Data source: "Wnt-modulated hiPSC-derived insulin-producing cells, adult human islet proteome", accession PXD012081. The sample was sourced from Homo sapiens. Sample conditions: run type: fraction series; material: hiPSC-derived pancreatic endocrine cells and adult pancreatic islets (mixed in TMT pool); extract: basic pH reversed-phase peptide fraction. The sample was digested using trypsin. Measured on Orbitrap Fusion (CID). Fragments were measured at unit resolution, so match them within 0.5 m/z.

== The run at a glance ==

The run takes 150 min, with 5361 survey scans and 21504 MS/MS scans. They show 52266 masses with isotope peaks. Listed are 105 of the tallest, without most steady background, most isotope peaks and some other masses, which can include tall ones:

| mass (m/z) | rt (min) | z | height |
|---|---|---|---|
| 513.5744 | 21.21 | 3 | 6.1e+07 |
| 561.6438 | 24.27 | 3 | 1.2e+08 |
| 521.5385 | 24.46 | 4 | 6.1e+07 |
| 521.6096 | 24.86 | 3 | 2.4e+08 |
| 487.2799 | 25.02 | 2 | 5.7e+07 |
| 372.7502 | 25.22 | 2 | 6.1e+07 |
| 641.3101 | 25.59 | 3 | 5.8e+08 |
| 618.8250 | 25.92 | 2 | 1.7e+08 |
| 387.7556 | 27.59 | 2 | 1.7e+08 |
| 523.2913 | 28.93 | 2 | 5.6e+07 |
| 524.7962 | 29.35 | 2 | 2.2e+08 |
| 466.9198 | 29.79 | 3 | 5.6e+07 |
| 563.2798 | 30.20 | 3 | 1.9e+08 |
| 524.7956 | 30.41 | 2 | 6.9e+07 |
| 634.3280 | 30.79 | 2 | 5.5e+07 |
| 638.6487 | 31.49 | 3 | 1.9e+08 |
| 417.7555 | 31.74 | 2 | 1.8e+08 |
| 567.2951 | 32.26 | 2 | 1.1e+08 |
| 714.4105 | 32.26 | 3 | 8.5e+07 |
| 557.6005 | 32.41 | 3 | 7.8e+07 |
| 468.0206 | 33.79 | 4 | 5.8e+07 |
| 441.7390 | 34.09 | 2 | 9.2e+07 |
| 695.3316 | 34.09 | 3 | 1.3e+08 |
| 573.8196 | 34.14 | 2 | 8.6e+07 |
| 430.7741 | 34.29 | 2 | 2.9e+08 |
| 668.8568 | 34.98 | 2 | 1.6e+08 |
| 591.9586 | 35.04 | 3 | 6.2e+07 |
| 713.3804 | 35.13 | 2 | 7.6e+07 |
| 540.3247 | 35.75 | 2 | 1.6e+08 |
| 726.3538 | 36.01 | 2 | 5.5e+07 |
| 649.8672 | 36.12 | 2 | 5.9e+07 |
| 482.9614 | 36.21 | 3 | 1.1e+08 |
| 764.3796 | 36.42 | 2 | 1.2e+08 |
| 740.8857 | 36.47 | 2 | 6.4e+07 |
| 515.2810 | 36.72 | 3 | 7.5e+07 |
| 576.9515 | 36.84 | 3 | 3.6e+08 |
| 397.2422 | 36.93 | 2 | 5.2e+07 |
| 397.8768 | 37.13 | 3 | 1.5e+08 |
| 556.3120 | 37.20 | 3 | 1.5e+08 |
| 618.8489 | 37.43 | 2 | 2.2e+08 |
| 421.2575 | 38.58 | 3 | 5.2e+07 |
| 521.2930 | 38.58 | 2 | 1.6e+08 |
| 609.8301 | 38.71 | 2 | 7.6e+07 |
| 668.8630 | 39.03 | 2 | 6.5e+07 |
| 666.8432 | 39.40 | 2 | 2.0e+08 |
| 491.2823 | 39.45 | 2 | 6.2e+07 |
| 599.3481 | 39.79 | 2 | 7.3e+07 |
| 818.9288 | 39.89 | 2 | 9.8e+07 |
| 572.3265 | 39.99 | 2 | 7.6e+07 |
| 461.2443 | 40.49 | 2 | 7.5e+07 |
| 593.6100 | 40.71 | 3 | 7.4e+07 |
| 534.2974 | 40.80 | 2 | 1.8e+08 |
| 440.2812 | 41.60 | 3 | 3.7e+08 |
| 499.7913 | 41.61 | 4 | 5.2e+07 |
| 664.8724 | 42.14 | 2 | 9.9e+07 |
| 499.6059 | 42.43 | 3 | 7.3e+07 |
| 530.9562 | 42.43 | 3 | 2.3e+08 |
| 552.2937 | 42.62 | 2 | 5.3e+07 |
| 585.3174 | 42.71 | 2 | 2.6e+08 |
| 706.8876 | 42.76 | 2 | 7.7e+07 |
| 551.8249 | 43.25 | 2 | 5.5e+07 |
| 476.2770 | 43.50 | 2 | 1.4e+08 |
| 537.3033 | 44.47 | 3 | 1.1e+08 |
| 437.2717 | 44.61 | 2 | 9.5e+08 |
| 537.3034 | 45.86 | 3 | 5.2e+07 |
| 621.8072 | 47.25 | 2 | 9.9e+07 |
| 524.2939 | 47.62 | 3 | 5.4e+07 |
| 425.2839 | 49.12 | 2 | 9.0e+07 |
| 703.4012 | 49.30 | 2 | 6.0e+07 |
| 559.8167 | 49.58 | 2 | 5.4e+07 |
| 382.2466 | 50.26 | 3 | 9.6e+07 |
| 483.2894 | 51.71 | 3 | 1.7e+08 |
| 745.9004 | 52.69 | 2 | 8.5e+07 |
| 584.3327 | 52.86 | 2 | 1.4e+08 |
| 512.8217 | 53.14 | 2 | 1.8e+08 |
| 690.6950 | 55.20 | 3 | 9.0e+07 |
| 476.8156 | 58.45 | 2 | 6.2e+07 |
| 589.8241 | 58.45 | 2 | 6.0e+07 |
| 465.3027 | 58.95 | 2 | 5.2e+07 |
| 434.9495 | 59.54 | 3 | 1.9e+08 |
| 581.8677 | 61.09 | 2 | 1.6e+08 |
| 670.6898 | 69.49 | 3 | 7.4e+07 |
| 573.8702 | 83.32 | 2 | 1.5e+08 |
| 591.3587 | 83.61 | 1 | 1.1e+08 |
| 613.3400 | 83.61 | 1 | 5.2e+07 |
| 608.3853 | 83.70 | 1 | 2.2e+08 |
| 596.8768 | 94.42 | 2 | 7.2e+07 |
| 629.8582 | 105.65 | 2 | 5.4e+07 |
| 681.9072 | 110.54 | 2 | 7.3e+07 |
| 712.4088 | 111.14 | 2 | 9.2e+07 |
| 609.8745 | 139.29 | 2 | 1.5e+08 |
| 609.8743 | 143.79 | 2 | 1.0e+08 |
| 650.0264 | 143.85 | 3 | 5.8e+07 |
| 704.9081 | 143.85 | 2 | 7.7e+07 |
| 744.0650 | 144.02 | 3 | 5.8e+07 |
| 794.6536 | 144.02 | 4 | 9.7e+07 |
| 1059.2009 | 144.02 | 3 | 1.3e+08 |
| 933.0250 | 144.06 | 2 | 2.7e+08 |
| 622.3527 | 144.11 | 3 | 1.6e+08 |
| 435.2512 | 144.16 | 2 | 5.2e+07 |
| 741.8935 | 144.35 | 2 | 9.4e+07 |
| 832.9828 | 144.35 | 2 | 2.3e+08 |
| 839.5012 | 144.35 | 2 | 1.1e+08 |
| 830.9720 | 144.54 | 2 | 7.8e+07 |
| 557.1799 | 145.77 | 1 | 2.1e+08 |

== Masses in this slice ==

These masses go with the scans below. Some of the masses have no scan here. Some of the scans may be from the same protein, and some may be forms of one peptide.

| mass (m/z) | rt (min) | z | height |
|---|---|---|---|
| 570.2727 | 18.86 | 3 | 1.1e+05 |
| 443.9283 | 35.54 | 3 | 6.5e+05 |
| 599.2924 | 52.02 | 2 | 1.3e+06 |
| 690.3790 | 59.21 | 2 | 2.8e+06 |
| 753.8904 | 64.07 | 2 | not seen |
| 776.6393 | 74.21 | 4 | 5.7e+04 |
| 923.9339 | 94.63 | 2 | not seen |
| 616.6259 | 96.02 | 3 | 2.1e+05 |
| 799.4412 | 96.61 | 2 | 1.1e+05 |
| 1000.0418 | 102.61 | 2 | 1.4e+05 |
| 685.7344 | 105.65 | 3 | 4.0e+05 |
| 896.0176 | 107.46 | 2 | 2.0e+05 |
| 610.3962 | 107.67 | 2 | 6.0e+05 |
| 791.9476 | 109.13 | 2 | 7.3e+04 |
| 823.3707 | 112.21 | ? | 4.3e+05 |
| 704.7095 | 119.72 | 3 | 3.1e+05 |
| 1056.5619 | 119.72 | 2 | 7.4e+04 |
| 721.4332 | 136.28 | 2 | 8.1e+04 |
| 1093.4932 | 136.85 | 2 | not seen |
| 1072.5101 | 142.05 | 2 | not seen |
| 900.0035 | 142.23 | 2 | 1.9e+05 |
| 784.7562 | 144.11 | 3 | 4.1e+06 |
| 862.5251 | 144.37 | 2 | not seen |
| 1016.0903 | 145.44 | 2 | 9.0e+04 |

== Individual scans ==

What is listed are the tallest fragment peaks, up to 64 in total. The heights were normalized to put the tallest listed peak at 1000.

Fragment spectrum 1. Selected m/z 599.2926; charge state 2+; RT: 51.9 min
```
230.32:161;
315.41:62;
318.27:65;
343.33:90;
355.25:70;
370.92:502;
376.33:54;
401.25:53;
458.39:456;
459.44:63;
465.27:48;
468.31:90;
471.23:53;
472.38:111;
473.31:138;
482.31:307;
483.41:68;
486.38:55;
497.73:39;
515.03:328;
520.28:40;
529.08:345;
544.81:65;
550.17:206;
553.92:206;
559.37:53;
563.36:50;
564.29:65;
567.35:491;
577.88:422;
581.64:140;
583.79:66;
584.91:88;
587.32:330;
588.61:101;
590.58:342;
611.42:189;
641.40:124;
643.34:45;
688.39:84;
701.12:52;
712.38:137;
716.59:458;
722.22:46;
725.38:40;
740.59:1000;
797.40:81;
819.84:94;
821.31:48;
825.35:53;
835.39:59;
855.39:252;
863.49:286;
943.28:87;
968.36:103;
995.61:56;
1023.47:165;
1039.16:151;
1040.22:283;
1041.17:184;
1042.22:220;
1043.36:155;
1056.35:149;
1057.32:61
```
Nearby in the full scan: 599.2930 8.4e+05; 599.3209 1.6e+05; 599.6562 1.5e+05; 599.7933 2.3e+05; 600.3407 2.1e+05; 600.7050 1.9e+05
Peak labels: 482.31 y(3), 611.42 y(4), 740.59 y(5), 370.92 y(5)++, 855.39 y(6), 343.33 b(1), 458.39 b(2), 587.32 b(3), 716.59 b(4), 863.49 b(5), 1023.47 b(6), 318.27 y(2)-NH3, 465.27 y(3)-NH3, 315.41 a(1), 559.37 a(3), 995.61 a(6), 590.58 prec-H2O++, 459.44 b(2) isotope, 483.41 y(3) isotope
What it could be:
1. [TMT6plex]-IDEEFC[Carbamidomethyl]R | very strong
Source protein: Vascular endothelial growth factor receptor 2 (KDR, P35968)

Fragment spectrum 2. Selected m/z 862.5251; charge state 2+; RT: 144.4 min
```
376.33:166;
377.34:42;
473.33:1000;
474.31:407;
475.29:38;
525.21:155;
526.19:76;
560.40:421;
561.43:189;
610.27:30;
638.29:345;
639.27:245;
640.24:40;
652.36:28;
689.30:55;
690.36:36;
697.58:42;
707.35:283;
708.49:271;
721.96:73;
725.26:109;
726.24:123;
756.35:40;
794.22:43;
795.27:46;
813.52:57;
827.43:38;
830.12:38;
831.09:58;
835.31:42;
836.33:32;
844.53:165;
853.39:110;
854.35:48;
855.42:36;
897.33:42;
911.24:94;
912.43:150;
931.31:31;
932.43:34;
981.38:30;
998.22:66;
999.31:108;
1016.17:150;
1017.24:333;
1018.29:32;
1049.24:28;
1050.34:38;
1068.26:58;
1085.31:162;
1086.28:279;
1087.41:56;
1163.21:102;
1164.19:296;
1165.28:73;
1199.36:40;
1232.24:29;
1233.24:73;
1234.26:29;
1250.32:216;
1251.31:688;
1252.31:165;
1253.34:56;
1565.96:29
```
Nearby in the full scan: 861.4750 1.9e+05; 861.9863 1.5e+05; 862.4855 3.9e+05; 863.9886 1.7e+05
Peak labels: 376.33 y(1), 697.58 y(4), 756.35 b(6), 827.43 b(7), 853.39 prec-H2O++, 377.34 y(1) isotope
What it could be:
1. [TMT6plex]-AAVTALASLYGTK[TMT6plex] | weak
Source protein: Carboxypeptidase A1 (CPA1, P15085), if the peptide is right

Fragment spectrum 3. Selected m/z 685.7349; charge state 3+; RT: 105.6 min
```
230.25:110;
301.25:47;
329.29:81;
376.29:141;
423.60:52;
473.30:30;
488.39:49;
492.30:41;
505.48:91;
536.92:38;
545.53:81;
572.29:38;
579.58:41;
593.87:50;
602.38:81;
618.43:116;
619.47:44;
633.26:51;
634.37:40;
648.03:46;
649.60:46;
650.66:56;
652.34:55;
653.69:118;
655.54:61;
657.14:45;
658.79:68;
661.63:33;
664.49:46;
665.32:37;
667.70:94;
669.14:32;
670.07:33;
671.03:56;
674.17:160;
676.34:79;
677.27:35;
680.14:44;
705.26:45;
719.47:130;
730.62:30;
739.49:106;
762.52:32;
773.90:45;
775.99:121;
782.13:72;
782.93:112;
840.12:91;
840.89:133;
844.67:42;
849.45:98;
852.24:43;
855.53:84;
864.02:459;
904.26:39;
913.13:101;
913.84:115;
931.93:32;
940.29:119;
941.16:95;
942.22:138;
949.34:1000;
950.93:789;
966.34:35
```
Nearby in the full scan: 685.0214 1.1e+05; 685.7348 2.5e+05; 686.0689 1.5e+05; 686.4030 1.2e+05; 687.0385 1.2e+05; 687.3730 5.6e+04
Peak labels: 376.29 y(1), 505.48 y(2), 618.43 y(3), 545.53 y(5)++, 602.38 y(6)++, 782.93 y(9)++, 864.02 y(10)++, 329.29 b(1), 492.30 b(2), 719.47 b(8)++, 775.99 b(9)++, 840.89 b(10)++, 301.25 a(1), 619.47 y(3) isotope
What it could be:
1. [TMT6plex]-VYSC[Carbamidomethyl]LNNK[TMT6plex]LEK[TMT6plex] | very strong
Source protein: Telomere-associated protein RIF1 (RIF1, Q5UIP0)

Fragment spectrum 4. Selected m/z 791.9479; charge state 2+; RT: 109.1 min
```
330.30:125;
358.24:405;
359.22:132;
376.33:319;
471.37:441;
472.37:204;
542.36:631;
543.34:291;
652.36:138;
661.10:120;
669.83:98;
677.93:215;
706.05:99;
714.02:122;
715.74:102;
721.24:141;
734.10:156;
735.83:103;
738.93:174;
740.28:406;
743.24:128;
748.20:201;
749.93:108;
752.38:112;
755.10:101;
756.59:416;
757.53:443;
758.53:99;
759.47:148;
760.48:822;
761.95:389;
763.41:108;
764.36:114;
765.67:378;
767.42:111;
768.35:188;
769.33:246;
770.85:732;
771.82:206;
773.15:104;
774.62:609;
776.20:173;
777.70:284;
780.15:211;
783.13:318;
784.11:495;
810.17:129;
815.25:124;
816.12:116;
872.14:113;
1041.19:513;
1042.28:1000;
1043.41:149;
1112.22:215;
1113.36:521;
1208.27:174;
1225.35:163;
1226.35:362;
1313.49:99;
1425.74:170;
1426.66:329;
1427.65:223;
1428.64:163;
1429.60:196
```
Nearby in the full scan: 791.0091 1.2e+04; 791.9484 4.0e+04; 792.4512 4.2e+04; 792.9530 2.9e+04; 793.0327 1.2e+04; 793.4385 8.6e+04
Peak labels: 376.33 y(1), 652.36 y(3), 358.24 b(1), 471.37 b(2), 542.36 b(3), 768.35 b(5), 330.30 a(1), 783.13 prec-H2O++, 543.34 b(3) isotope
What it could be:
1. [TMT6plex]-QIAPEYFEK[TMT6plex] | very strong
Source protein: Protein DENND6A (DENND6A, Q8IWF6)

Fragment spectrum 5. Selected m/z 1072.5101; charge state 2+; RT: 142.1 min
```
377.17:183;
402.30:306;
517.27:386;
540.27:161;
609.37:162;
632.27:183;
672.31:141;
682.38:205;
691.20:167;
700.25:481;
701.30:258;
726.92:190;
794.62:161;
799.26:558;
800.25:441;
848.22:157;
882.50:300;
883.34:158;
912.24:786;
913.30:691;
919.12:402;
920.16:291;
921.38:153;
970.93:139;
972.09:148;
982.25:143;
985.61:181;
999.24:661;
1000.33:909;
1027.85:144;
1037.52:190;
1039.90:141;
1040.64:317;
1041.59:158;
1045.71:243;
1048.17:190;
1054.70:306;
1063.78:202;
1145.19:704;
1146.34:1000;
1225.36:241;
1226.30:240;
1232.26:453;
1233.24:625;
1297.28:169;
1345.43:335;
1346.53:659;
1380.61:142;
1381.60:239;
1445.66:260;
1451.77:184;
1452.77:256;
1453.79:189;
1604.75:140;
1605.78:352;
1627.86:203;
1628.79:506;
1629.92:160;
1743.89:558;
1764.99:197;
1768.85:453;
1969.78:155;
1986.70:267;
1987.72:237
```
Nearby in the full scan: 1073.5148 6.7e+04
Peak labels: 402.30 y(3), 517.27 y(4), 632.27 y(5), 848.22 y(7), 919.12 y(8), 1048.17 y(9), 1145.19 y(10), 1232.26 y(11), 1345.43 y(12), 1604.75 y(14), 377.17 b(1), 540.27 b(2), 700.25 b(3), 799.26 b(4), 912.24 b(5), 999.24 b(6), 1225.36 b(8), 1969.78 b(15), 672.31 a(3), 701.30 b(3) isotope, 920.16 y(8) isotope
What it could be:
1. [TMT6plex]-FYC[Carbamidomethyl]VLSPEASEDDLNR | very strong
Source protein: E3 ubiquitin-protein ligase UBR4 (UBR4, Q5T4S7)

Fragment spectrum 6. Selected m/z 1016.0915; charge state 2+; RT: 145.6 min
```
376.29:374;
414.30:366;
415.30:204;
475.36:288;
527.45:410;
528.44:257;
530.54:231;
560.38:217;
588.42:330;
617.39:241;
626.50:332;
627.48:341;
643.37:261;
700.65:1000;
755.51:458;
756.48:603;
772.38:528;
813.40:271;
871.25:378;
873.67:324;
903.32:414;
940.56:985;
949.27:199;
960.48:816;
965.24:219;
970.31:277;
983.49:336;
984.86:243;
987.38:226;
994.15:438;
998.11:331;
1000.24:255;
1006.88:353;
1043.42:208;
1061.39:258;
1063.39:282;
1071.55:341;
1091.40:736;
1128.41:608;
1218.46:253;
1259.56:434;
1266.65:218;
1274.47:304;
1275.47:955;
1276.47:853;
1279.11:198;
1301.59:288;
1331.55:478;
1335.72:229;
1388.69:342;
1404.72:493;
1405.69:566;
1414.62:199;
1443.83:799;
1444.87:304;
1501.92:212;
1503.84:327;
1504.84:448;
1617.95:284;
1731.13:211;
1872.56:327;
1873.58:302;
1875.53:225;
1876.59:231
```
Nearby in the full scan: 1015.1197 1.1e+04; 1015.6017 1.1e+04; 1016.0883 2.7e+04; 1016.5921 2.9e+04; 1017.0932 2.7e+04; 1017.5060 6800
Peak labels: 376.29 y(1), 617.39 y(3), 940.56 y(6), 1071.55 y(7), 1128.41 y(8), 1259.56 y(9), 1388.69 y(10), 1501.92 y(11), 643.37 b(5), 772.38 b(6), 903.32 b(7), 960.48 b(8), 1091.40 b(9), 1301.59 b(11), 1414.62 b(12), 1063.39 a(9), 1006.88 prec-H2O++
What it could be:
1. [TMT6plex]-GATALEMGMPLLLQK[TMT6plex] | very strong
Source protein: Telomere-associated protein RIF1 (RIF1, Q5UIP0)

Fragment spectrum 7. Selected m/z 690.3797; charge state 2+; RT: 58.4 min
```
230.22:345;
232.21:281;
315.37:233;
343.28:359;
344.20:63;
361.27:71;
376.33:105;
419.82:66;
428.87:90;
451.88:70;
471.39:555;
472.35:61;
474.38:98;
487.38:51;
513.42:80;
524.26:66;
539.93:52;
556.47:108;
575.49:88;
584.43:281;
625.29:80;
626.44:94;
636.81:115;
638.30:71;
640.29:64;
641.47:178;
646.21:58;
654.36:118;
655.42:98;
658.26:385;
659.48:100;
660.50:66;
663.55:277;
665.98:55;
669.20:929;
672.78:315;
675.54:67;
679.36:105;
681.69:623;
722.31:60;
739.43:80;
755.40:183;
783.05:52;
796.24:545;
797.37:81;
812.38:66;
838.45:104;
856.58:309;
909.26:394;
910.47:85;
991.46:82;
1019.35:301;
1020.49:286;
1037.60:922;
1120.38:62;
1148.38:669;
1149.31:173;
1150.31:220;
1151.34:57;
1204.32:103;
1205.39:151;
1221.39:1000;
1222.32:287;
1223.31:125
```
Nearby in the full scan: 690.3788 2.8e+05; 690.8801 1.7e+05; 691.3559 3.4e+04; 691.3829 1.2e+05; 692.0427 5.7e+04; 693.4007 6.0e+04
Peak labels: 232.21 y(2), 361.27 y(3), 524.26 y(4), 625.29 y(5), 739.43 y(6), 796.24 y(7), 909.26 y(8), 1037.60 y(9), 343.28 b(1), 471.39 b(2), 584.43 b(3), 641.47 b(4), 755.40 b(5), 856.58 b(6), 1019.35 b(7), 722.31 y(6)-NH3, 838.45 b(6)-H2O, 315.37 a(1), 556.47 a(3), 681.69 prec-H2O++, 472.35 b(2) isotope, 797.37 y(7) isotope
What it could be:
1. [TMT6plex]-IQIGNTYEGR | very strong
Source protein: Carboxypeptidase A1 (CPA1, P15085)

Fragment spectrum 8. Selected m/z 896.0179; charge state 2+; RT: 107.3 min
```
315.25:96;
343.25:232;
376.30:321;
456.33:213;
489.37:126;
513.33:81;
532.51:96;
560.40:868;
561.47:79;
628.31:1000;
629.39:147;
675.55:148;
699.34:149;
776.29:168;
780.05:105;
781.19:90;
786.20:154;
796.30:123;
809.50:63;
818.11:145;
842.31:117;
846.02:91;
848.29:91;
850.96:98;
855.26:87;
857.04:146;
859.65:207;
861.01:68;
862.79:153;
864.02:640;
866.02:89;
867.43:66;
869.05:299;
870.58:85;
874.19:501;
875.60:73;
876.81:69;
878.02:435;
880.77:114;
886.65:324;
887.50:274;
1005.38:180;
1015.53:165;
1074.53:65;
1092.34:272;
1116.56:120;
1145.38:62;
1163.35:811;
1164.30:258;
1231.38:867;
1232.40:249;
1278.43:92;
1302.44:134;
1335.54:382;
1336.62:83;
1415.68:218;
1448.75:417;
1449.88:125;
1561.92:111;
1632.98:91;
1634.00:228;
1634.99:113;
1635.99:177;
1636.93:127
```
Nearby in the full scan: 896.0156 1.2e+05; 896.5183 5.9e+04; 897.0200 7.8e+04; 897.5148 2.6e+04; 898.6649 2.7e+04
Peak labels: 376.30 y(1), 489.37 y(2), 560.40 y(3), 675.55 y(4), 776.29 y(5), 1005.38 y(7), 1092.34 y(8), 1163.35 y(9), 1278.43 y(10), 1335.54 y(11), 1448.75 y(12), 343.25 b(1), 456.33 b(2), 513.33 b(3), 628.31 b(4), 699.34 b(5), 786.20 b(6), 1015.53 b(8), 1116.56 b(9), 1231.38 b(10), 1302.44 b(11), 1415.68 b(12), 1074.53 y(8)-H2O, 1145.38 y(9)-H2O, 315.25 a(1), 886.65 prec-H2O++, 561.47 y(3) isotope, 629.39 b(4) isotope, 1164.30 y(9) isotope, 1232.40 b(10) isotope, 1336.62 y(11) isotope, 1449.88 y(12) isotope
What it could be:
1. [TMT6plex]-IIGDASTQTDALK[TMT6plex] | very strong
Source protein: Zinc finger MYM-type protein 4 (ZMYM4, Q5VZL5)

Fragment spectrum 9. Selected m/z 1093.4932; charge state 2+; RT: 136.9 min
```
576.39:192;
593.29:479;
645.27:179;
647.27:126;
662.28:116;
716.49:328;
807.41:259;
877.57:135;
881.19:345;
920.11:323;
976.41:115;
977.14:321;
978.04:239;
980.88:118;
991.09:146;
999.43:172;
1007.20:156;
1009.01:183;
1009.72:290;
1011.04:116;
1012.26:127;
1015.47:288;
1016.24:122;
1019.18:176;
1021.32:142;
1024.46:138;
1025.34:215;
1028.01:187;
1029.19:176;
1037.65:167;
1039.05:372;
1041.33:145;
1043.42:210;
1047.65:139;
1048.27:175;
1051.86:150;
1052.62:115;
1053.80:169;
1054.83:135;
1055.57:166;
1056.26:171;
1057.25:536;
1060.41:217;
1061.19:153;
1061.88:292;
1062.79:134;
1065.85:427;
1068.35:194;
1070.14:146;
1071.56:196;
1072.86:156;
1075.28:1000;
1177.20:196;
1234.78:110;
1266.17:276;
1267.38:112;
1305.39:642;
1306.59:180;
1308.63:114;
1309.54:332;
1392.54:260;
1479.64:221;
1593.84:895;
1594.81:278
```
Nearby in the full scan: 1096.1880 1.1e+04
Peak labels: 593.29 y(5), 881.19 y(8), 645.27 b(3), 716.49 b(4), 920.11 b(6), 977.14 b(7), 1305.39 b(11), 1392.54 b(12), 1479.64 b(13), 1593.84 b(14), 978.04 b(7) isotope, 1594.81 b(14) isotope
What it could be:
1. [TMT6plex]-NWDAGFGLSGASSNPC[Carbamidomethyl]SET | strong
Source protein: Carboxypeptidase A1 (CPA1, P15085)

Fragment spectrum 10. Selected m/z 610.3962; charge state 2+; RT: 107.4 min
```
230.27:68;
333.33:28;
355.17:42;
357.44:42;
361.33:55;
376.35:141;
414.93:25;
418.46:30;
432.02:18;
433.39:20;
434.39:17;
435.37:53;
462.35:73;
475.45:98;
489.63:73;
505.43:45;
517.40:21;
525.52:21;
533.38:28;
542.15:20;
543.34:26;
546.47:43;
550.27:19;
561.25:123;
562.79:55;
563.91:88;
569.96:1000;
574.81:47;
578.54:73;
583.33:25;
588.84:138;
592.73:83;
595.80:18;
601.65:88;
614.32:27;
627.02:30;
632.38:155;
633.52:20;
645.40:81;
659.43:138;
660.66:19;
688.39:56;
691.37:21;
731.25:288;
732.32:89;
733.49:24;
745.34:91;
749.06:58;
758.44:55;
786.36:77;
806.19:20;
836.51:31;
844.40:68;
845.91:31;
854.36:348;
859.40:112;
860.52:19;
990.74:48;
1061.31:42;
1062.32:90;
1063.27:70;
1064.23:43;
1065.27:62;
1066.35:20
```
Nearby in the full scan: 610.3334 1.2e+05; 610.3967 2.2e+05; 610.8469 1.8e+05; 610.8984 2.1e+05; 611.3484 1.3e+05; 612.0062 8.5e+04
Peak labels: 376.35 y(1), 475.45 y(2), 659.43 y(4), 758.44 y(5), 859.40 y(6), 361.33 b(1), 462.35 b(2), 561.25 b(3), 632.38 b(4), 745.34 b(5), 844.40 b(6), 543.34 b(3)-H2O, 614.32 b(4)-H2O, 333.33 a(1), 533.38 a(3), 601.65 prec-H2O++, 633.52 b(4) isotope, 860.52 y(6) isotope
What it could be:
1. [TMT6plex]-MTVAIVK[TMT6plex] | very strong
Source protein: Dual specificity mitogen-activated protein kinase kinase 7 (MAP2K7, O14733)

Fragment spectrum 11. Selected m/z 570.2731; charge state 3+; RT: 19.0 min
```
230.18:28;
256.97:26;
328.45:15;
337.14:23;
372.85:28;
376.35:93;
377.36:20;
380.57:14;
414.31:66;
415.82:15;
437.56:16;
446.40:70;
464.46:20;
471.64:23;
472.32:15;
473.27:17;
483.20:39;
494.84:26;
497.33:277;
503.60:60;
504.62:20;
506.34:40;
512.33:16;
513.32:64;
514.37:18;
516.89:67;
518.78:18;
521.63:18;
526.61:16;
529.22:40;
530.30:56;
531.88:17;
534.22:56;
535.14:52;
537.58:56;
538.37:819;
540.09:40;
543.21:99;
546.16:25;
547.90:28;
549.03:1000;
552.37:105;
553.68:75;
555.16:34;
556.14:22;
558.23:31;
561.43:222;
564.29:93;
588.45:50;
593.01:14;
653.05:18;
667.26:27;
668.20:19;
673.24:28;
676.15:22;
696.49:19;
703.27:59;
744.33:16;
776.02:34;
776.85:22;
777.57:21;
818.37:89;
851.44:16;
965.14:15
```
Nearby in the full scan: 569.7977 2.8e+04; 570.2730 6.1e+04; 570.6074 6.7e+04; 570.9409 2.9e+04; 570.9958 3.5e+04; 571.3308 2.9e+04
Peak labels: 376.35 y(1), 513.32 y(2), 673.24 y(3), 446.40 y(5)++, 561.43 y(7)++, 588.45 b(4), 703.27 b(5), 818.37 b(6), 483.20 b(7)++, 667.26 b(10)++, 552.37 y(7)-H2O++, 564.29 prec-H2O+++, 377.36 y(1) isotope, 514.37 y(2) isotope
What it could be:
1. [TMT6plex]-SGVDDDM[Oxidation]AC[Carbamidomethyl]HK[TMT6plex] | very strong
Source protein: Caspase-3 (CASP3, P42574)

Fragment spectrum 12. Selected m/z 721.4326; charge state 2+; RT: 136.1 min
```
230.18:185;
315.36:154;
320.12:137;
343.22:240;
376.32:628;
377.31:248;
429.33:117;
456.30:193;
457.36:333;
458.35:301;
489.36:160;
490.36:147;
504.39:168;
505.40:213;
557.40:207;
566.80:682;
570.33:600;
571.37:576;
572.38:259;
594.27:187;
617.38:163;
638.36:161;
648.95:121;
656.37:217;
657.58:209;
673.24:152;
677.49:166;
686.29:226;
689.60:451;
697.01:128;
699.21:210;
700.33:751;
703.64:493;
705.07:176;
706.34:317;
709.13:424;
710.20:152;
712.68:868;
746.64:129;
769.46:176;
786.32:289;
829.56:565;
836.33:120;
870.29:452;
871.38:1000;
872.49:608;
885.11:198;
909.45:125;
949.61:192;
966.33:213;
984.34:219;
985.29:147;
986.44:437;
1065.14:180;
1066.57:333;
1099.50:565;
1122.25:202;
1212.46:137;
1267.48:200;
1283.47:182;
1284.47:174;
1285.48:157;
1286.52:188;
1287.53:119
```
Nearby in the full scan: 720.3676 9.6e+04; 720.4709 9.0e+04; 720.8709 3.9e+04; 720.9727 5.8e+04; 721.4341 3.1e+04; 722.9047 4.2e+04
Peak labels: 673.24 y(6), 786.32 y(7), 986.44 y(9), 1099.50 y(10), 343.22 b(1), 456.30 b(2), 557.40 b(3), 656.37 b(4), 769.46 b(5), 870.29 b(6), 1267.48 b(10), 638.36 b(4)-H2O, 315.36 a(1), 712.68 prec-H2O++
What it could be:
1. [TMT6plex]-IITVLTNPADR | very strong
Source protein: Bifunctional heparan sulfate N-deacetylase/N-sulfotransferase 2 (NDST2, P52849)

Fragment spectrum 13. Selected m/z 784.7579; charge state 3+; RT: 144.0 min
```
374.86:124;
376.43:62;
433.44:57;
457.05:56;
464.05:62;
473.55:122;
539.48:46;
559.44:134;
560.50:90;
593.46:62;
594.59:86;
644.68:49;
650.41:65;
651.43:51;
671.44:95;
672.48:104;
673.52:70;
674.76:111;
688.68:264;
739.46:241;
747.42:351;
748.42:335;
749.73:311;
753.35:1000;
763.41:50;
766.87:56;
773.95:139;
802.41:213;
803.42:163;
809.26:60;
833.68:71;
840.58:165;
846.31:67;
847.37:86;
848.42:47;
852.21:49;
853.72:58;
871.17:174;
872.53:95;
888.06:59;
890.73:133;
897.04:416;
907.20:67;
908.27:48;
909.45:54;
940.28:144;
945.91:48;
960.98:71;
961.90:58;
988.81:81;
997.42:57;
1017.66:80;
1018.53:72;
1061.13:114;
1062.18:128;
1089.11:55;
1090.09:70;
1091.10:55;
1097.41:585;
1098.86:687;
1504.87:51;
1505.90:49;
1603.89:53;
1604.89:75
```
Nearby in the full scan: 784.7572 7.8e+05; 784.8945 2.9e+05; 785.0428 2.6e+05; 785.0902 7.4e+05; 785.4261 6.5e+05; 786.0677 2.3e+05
Peak labels: no ion series assigned
What it could be: no reliable match

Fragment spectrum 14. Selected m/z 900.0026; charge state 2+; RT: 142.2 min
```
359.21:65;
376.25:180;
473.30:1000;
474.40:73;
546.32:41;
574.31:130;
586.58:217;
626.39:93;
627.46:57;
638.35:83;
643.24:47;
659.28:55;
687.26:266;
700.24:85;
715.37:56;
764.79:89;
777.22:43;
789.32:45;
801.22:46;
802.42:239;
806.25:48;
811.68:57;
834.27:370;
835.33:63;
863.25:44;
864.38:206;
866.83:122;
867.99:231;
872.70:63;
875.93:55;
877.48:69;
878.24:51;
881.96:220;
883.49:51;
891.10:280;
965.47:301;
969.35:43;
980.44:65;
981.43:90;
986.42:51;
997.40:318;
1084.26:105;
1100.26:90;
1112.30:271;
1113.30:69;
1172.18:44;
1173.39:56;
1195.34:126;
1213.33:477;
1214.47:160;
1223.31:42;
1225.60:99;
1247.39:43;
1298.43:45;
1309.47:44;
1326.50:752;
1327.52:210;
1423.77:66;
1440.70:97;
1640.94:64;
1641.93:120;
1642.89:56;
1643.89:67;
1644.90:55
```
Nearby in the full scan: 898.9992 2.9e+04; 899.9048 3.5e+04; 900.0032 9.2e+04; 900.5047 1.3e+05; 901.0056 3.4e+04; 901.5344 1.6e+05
Peak labels: 376.25 y(1), 586.58 y(3), 715.37 y(4), 802.42 y(5), 965.47 y(6), 1112.30 y(7), 1225.60 y(8), 1440.70 y(10), 574.31 b(3), 687.26 b(4), 834.27 b(5), 997.40 b(6), 1084.26 b(7), 1213.33 b(8), 980.44 b(6)-NH3, 1195.34 b(8)-H2O, 546.32 a(3), 659.28 a(4), 969.35 a(6), 473.30 y(2) or b(2), 1326.50 y(9) or b(9), 891.10 prec-H2O++, 835.33 b(5) isotope, 1113.30 y(7) isotope, 1214.47 b(8) isotope
What it could be:
1. [TMT6plex]-ENTLFYSEIPK[TMT6plex] | very strong
Source protein: Dipeptidyl peptidase 8 (DPP8, Q6V1X1)

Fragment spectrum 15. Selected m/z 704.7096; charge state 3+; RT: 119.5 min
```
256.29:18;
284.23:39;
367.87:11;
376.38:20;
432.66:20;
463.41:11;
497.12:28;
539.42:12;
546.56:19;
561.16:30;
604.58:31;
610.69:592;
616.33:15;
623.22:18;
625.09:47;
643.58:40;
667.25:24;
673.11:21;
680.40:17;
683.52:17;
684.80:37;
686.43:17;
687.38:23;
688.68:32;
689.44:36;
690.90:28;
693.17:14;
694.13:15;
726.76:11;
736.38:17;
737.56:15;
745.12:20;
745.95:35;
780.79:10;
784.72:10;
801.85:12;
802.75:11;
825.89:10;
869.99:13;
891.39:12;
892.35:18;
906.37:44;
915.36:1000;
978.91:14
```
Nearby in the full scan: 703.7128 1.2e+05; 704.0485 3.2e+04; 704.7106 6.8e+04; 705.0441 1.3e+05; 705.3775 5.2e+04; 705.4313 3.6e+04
Peak labels: 376.38 y(1), 625.09 y(8)++, 915.36 y(13)++, 610.69 y(13)+++, 643.58 y(14)+++, 667.25 y(15)+++, 284.23 b(3)
What it could be:
1. [Acetyl]-AAVPELLQQQEEDRSK[TMT6plex] | very strong
Source protein: Sorting nexin-5 (SNX5, Q9Y5X3)

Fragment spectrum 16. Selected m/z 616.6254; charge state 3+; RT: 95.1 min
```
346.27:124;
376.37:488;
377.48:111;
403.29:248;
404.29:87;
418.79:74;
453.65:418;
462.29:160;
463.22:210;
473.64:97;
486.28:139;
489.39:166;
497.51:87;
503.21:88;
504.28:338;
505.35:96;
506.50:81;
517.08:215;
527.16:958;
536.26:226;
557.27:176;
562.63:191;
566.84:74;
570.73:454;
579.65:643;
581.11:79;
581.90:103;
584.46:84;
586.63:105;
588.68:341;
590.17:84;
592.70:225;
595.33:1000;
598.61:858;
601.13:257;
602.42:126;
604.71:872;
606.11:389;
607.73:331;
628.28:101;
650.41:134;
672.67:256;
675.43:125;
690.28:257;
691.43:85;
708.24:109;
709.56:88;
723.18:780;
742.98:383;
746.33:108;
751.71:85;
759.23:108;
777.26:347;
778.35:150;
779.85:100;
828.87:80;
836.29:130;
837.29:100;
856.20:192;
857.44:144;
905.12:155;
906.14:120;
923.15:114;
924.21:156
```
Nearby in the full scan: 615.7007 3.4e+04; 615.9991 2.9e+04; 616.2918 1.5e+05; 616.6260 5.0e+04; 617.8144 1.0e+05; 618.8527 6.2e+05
Peak labels: 346.27 y(4), 403.29 y(5), 504.28 y(6), 777.26 y(9), 708.24 b(4), 418.79 b(5)++, 579.65 b(8)++, 672.67 b(10)++, 723.18 b(11)++, 751.71 b(12)++, 779.85 b(13)++, 486.28 y(6)-H2O, 606.11 b(9)-H2O++, 690.28 y(8) or b(4)-H2O, 404.29 y(5) isotope, 505.35 y(6) isotope, 778.35 y(9) isotope
What it could be:
1. [TMT6plex]-FAMEQSFSADTGGGGR as its M+1 isotope | very strong
Source protein: E3 ubiquitin-protein ligase UBR4 (UBR4, Q5T4S7)

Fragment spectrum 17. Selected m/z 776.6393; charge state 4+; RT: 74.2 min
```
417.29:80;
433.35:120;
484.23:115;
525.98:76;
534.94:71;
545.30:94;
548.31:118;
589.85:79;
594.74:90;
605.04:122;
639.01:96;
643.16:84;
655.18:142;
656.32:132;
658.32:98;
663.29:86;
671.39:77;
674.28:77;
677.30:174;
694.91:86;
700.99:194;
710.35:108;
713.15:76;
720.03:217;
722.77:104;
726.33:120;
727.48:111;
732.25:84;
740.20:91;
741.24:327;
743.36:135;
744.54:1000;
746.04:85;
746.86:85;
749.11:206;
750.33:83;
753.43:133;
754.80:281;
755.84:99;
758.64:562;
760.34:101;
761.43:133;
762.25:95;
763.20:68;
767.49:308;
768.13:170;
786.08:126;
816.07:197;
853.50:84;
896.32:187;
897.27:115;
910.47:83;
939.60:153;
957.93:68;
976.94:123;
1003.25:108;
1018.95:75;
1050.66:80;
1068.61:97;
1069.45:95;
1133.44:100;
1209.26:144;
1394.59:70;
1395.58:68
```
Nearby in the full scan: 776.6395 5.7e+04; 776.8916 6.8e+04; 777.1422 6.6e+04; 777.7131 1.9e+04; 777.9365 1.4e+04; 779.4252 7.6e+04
Peak labels: 417.29 y(3), 545.30 y(4), 658.32 y(5), 732.25 y(13)++, 910.47 y(14)++, 1018.95 y(16)++, 713.15 y(17)+++, 1133.44 y(18)++, 710.35 b(4), 484.23 b(6)++, 1068.61 b(7), 534.94 b(7)++, 643.16 b(9)++, 957.93 b(13)++, 1050.66 b(7)-H2O, 767.49 b(17)-H2O+++, 939.60 b(21)+++ or a(6)
What it could be:
1. [TMT6plex]-IHETQETTDK[TMT6plex]SADDAGC[Carbamidomethyl]QLQELR | very strong
Source protein: MORC family CW-type zinc finger protein 3 (MORC3, Q14149)

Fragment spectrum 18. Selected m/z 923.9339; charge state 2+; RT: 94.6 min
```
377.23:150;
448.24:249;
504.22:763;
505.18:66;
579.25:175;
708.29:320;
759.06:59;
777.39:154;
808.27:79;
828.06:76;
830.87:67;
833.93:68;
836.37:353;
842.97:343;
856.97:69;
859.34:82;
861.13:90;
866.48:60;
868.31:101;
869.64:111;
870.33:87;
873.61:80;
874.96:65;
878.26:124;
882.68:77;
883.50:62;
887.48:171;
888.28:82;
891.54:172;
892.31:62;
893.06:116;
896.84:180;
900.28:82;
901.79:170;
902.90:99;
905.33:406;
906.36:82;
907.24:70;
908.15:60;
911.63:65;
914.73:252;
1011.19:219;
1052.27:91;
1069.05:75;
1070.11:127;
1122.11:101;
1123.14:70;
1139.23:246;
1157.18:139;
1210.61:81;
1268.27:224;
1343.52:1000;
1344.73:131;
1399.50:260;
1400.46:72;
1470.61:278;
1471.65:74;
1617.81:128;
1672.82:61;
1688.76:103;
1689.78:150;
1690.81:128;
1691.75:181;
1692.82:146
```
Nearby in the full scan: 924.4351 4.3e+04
Peak labels: 504.22 y(6), 777.39 y(9), 1399.50 y(14), 1470.61 y(15), 377.23 b(1), 448.24 b(2), 579.25 b(3), 708.29 b(4), 836.37 b(5), 1343.52 b(10), 1672.82 b(15), 905.33 b(6)-H2O, 1210.61 b(9)-H2O, 808.27 a(5), 914.73 prec-H2O++, 505.18 y(6) isotope, 1400.46 y(14) isotope, 1471.65 y(15) isotope
What it could be:
1. [TMT6plex]-FAMEQSFSADTGGGGR | very strong
Source protein: E3 ubiquitin-protein ligase UBR4 (UBR4, Q5T4S7)

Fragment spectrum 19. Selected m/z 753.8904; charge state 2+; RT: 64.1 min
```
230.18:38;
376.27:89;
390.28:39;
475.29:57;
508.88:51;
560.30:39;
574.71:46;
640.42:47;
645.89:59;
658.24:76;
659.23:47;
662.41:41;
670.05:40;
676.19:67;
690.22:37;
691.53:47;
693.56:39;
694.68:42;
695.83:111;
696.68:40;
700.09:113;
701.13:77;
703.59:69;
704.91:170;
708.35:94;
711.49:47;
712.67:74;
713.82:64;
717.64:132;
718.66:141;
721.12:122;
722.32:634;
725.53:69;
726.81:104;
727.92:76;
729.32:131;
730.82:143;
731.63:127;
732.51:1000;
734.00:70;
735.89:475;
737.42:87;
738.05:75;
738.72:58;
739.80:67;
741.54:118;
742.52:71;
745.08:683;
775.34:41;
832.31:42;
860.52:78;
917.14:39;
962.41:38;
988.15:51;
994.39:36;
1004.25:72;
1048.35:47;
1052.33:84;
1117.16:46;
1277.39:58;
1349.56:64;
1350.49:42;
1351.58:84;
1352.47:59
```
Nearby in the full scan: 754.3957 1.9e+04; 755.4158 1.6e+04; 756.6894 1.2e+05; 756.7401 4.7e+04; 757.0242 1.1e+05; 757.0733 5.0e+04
Peak labels: 390.28 b(1), 729.32 y(6)-NH3, 475.29 a(2), 745.08 prec-H2O++
What it could be:
1. [TMT6plex]-C[Carbamidomethyl]LSGNVQC[Carbamidomethyl]LAR | strong
Source protein: Kielin/chordin-like protein (KCP, Q6ZWJ8)

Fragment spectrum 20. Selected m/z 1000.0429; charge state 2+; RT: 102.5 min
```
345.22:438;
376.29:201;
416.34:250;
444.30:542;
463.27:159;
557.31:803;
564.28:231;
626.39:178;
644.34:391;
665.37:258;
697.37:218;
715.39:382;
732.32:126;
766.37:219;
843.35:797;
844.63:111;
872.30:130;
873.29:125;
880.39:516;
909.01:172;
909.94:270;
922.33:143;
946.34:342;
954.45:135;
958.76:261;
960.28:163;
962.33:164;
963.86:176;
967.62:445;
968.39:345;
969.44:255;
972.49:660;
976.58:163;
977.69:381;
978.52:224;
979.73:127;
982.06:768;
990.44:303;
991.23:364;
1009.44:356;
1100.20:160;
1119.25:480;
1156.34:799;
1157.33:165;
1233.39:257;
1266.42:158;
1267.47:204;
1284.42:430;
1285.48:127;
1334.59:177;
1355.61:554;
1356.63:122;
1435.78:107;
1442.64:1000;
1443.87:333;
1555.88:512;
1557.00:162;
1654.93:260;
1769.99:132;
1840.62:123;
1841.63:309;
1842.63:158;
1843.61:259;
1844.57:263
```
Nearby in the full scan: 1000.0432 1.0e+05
Peak labels: 376.29 y(1), 463.27 y(2), 564.28 y(3), 665.37 y(4), 766.37 y(5), 880.39 y(6), 1009.44 y(7), 1156.34 y(8), 1284.42 y(9), 1355.61 y(10), 1442.64 y(11), 1555.88 y(12), 1654.93 y(13), 345.22 b(1), 444.30 b(2), 557.31 b(3), 644.34 b(4), 715.39 b(5), 843.35 b(6), 990.44 b(7), 1334.59 b(10), 1435.78 b(11), 1267.47 y(9)-NH3, 626.39 b(4)-H2O, 697.37 b(5)-H2O, 972.49 b(7)-H2O, 991.23 prec-H2O++, 1157.33 y(8) isotope, 1285.48 y(9) isotope, 1356.63 y(10) isotope, 1557.00 y(12) isotope
What it could be:
1. [TMT6plex]-DVISAQFENTTTSK[TMT6plex] | very strong
Source protein: Zinc finger MYM-type protein 4 (ZMYM4, Q5VZL5)

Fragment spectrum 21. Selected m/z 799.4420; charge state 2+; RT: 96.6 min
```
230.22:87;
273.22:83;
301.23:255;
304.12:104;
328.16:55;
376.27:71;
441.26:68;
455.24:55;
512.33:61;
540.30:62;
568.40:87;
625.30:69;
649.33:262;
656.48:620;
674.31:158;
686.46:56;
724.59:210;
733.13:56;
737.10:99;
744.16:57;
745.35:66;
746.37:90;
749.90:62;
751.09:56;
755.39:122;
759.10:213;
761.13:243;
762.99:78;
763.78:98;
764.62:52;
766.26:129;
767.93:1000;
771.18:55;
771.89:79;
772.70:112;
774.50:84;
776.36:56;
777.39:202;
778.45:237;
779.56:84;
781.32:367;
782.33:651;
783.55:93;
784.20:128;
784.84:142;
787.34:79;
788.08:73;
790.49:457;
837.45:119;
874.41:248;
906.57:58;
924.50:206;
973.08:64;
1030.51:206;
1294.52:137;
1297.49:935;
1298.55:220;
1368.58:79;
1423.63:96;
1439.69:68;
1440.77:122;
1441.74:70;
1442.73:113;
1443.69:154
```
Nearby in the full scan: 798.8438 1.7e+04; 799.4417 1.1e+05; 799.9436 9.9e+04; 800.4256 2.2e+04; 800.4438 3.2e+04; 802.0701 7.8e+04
Peak labels: 304.12 y(2), 674.31 y(6), 761.13 y(7), 874.41 y(8), 1030.51 y(10), 1297.49 y(13), 649.33 y(13)++, 301.23 b(1), 455.24 b(3), 568.40 b(4), 625.30 b(5), 724.59 b(6), 837.45 b(7), 924.50 b(8), 1294.52 b(12), 1423.63 b(13), 744.16 y(7)-NH3, 906.57 b(8)-H2O, 273.22 a(1), 540.30 a(4), 790.49 prec-H2O++, 1298.55 y(13) isotope
What it could be:
1. [TMT6plex]-APGLGVLSPSGEER | very strong
Source protein: Myosin light chain kinase, smooth muscle (MYLK, Q15746)

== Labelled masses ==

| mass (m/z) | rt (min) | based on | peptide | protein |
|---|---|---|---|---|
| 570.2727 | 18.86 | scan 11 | [TMT6plex]-SGVDDDM[Oxidation]AC[Carbamidomethyl]HK[TMT6plex] | CASP3 |
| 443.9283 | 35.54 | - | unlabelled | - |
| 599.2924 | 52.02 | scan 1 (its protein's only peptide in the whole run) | [TMT6plex]-IDEEFC[Carbamidomethyl]R | KDR (rests on one peptide) |
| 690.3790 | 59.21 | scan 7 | [TMT6plex]-IQIGNTYEGR | CPA1 |
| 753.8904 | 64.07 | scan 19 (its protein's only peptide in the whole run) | [TMT6plex]-C[Carbamidomethyl]LSGNVQC[Carbamidomethyl]LAR | KCP (rests on one peptide) |
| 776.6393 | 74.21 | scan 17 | [TMT6plex]-IHETQETTDK[TMT6plex]SADDAGC[Carbamidomethyl]QLQELR | MORC3 |
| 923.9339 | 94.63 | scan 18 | [TMT6plex]-FAMEQSFSADTGGGGR | UBR4 |
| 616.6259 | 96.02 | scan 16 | [TMT6plex]-FAMEQSFSADTGGGGR as its M+1 isotope | UBR4 |
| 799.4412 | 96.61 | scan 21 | [TMT6plex]-APGLGVLSPSGEER | MYLK |
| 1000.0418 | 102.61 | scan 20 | [TMT6plex]-DVISAQFENTTTSK[TMT6plex] | ZMYM4 |
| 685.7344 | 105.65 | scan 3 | [TMT6plex]-VYSC[Carbamidomethyl]LNNK[TMT6plex]LEK[TMT6plex] | RIF1 |
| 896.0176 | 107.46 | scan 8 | [TMT6plex]-IIGDASTQTDALK[TMT6plex] | ZMYM4 |
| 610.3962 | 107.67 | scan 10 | [TMT6plex]-MTVAIVK[TMT6plex] | MAP2K7 |
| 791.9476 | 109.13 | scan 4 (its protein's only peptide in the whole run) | [TMT6plex]-QIAPEYFEK[TMT6plex] | DENND6A (rests on one peptide) |
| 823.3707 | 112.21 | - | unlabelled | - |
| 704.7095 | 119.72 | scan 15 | [Acetyl]-AAVPELLQQQEEDRSK[TMT6plex] | SNX5 |
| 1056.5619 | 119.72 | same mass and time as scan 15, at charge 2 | [Acetyl]-AAVPELLQQQEEDRSK[TMT6plex] | SNX5 |
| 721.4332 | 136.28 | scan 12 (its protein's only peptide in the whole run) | [TMT6plex]-IITVLTNPADR | NDST2 (rests on one peptide) |
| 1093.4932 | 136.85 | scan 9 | [TMT6plex]-NWDAGFGLSGASSNPC[Carbamidomethyl]SET | CPA1 |
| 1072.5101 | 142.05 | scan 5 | [TMT6plex]-FYC[Carbamidomethyl]VLSPEASEDDLNR | UBR4 |
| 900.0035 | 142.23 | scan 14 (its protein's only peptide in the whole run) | [TMT6plex]-ENTLFYSEIPK[TMT6plex] | DPP8 (rests on one peptide) |
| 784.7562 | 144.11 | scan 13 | unlabelled | - |
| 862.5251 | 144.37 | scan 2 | [TMT6plex]-AAVTALASLYGTK[TMT6plex] (only a guess) | CPA1, if the peptide is right |
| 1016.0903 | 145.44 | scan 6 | [TMT6plex]-GATALEMGMPLLLQK[TMT6plex] | RIF1 |

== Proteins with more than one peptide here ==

- Scans 3 and 6: 2 peptides of Telomere-associated protein RIF1 (RIF1, Q5UIP0). These scans cover residues 203-217 and 877-887 of its 2472 residues.
- Scans 5, 16 and 18: 2 peptides of E3 ubiquitin-protein ligase UBR4 (UBR4, Q5T4S7). These scans cover residues 932-947 and 4968-4983 of its 5183 residues.
- Scans 7 and 9: 2 peptides of Carboxypeptidase A1 (CPA1, P15085). These scans cover residues 146-155 and 256-274 of its 419 residues. Scan 2 may belong here too.
- Scans 8 and 20: 2 peptides of Zinc finger MYM-type protein 4 (ZMYM4, Q5VZL5). These scans cover residues 401-414 and 919-931 of its 1548 residues.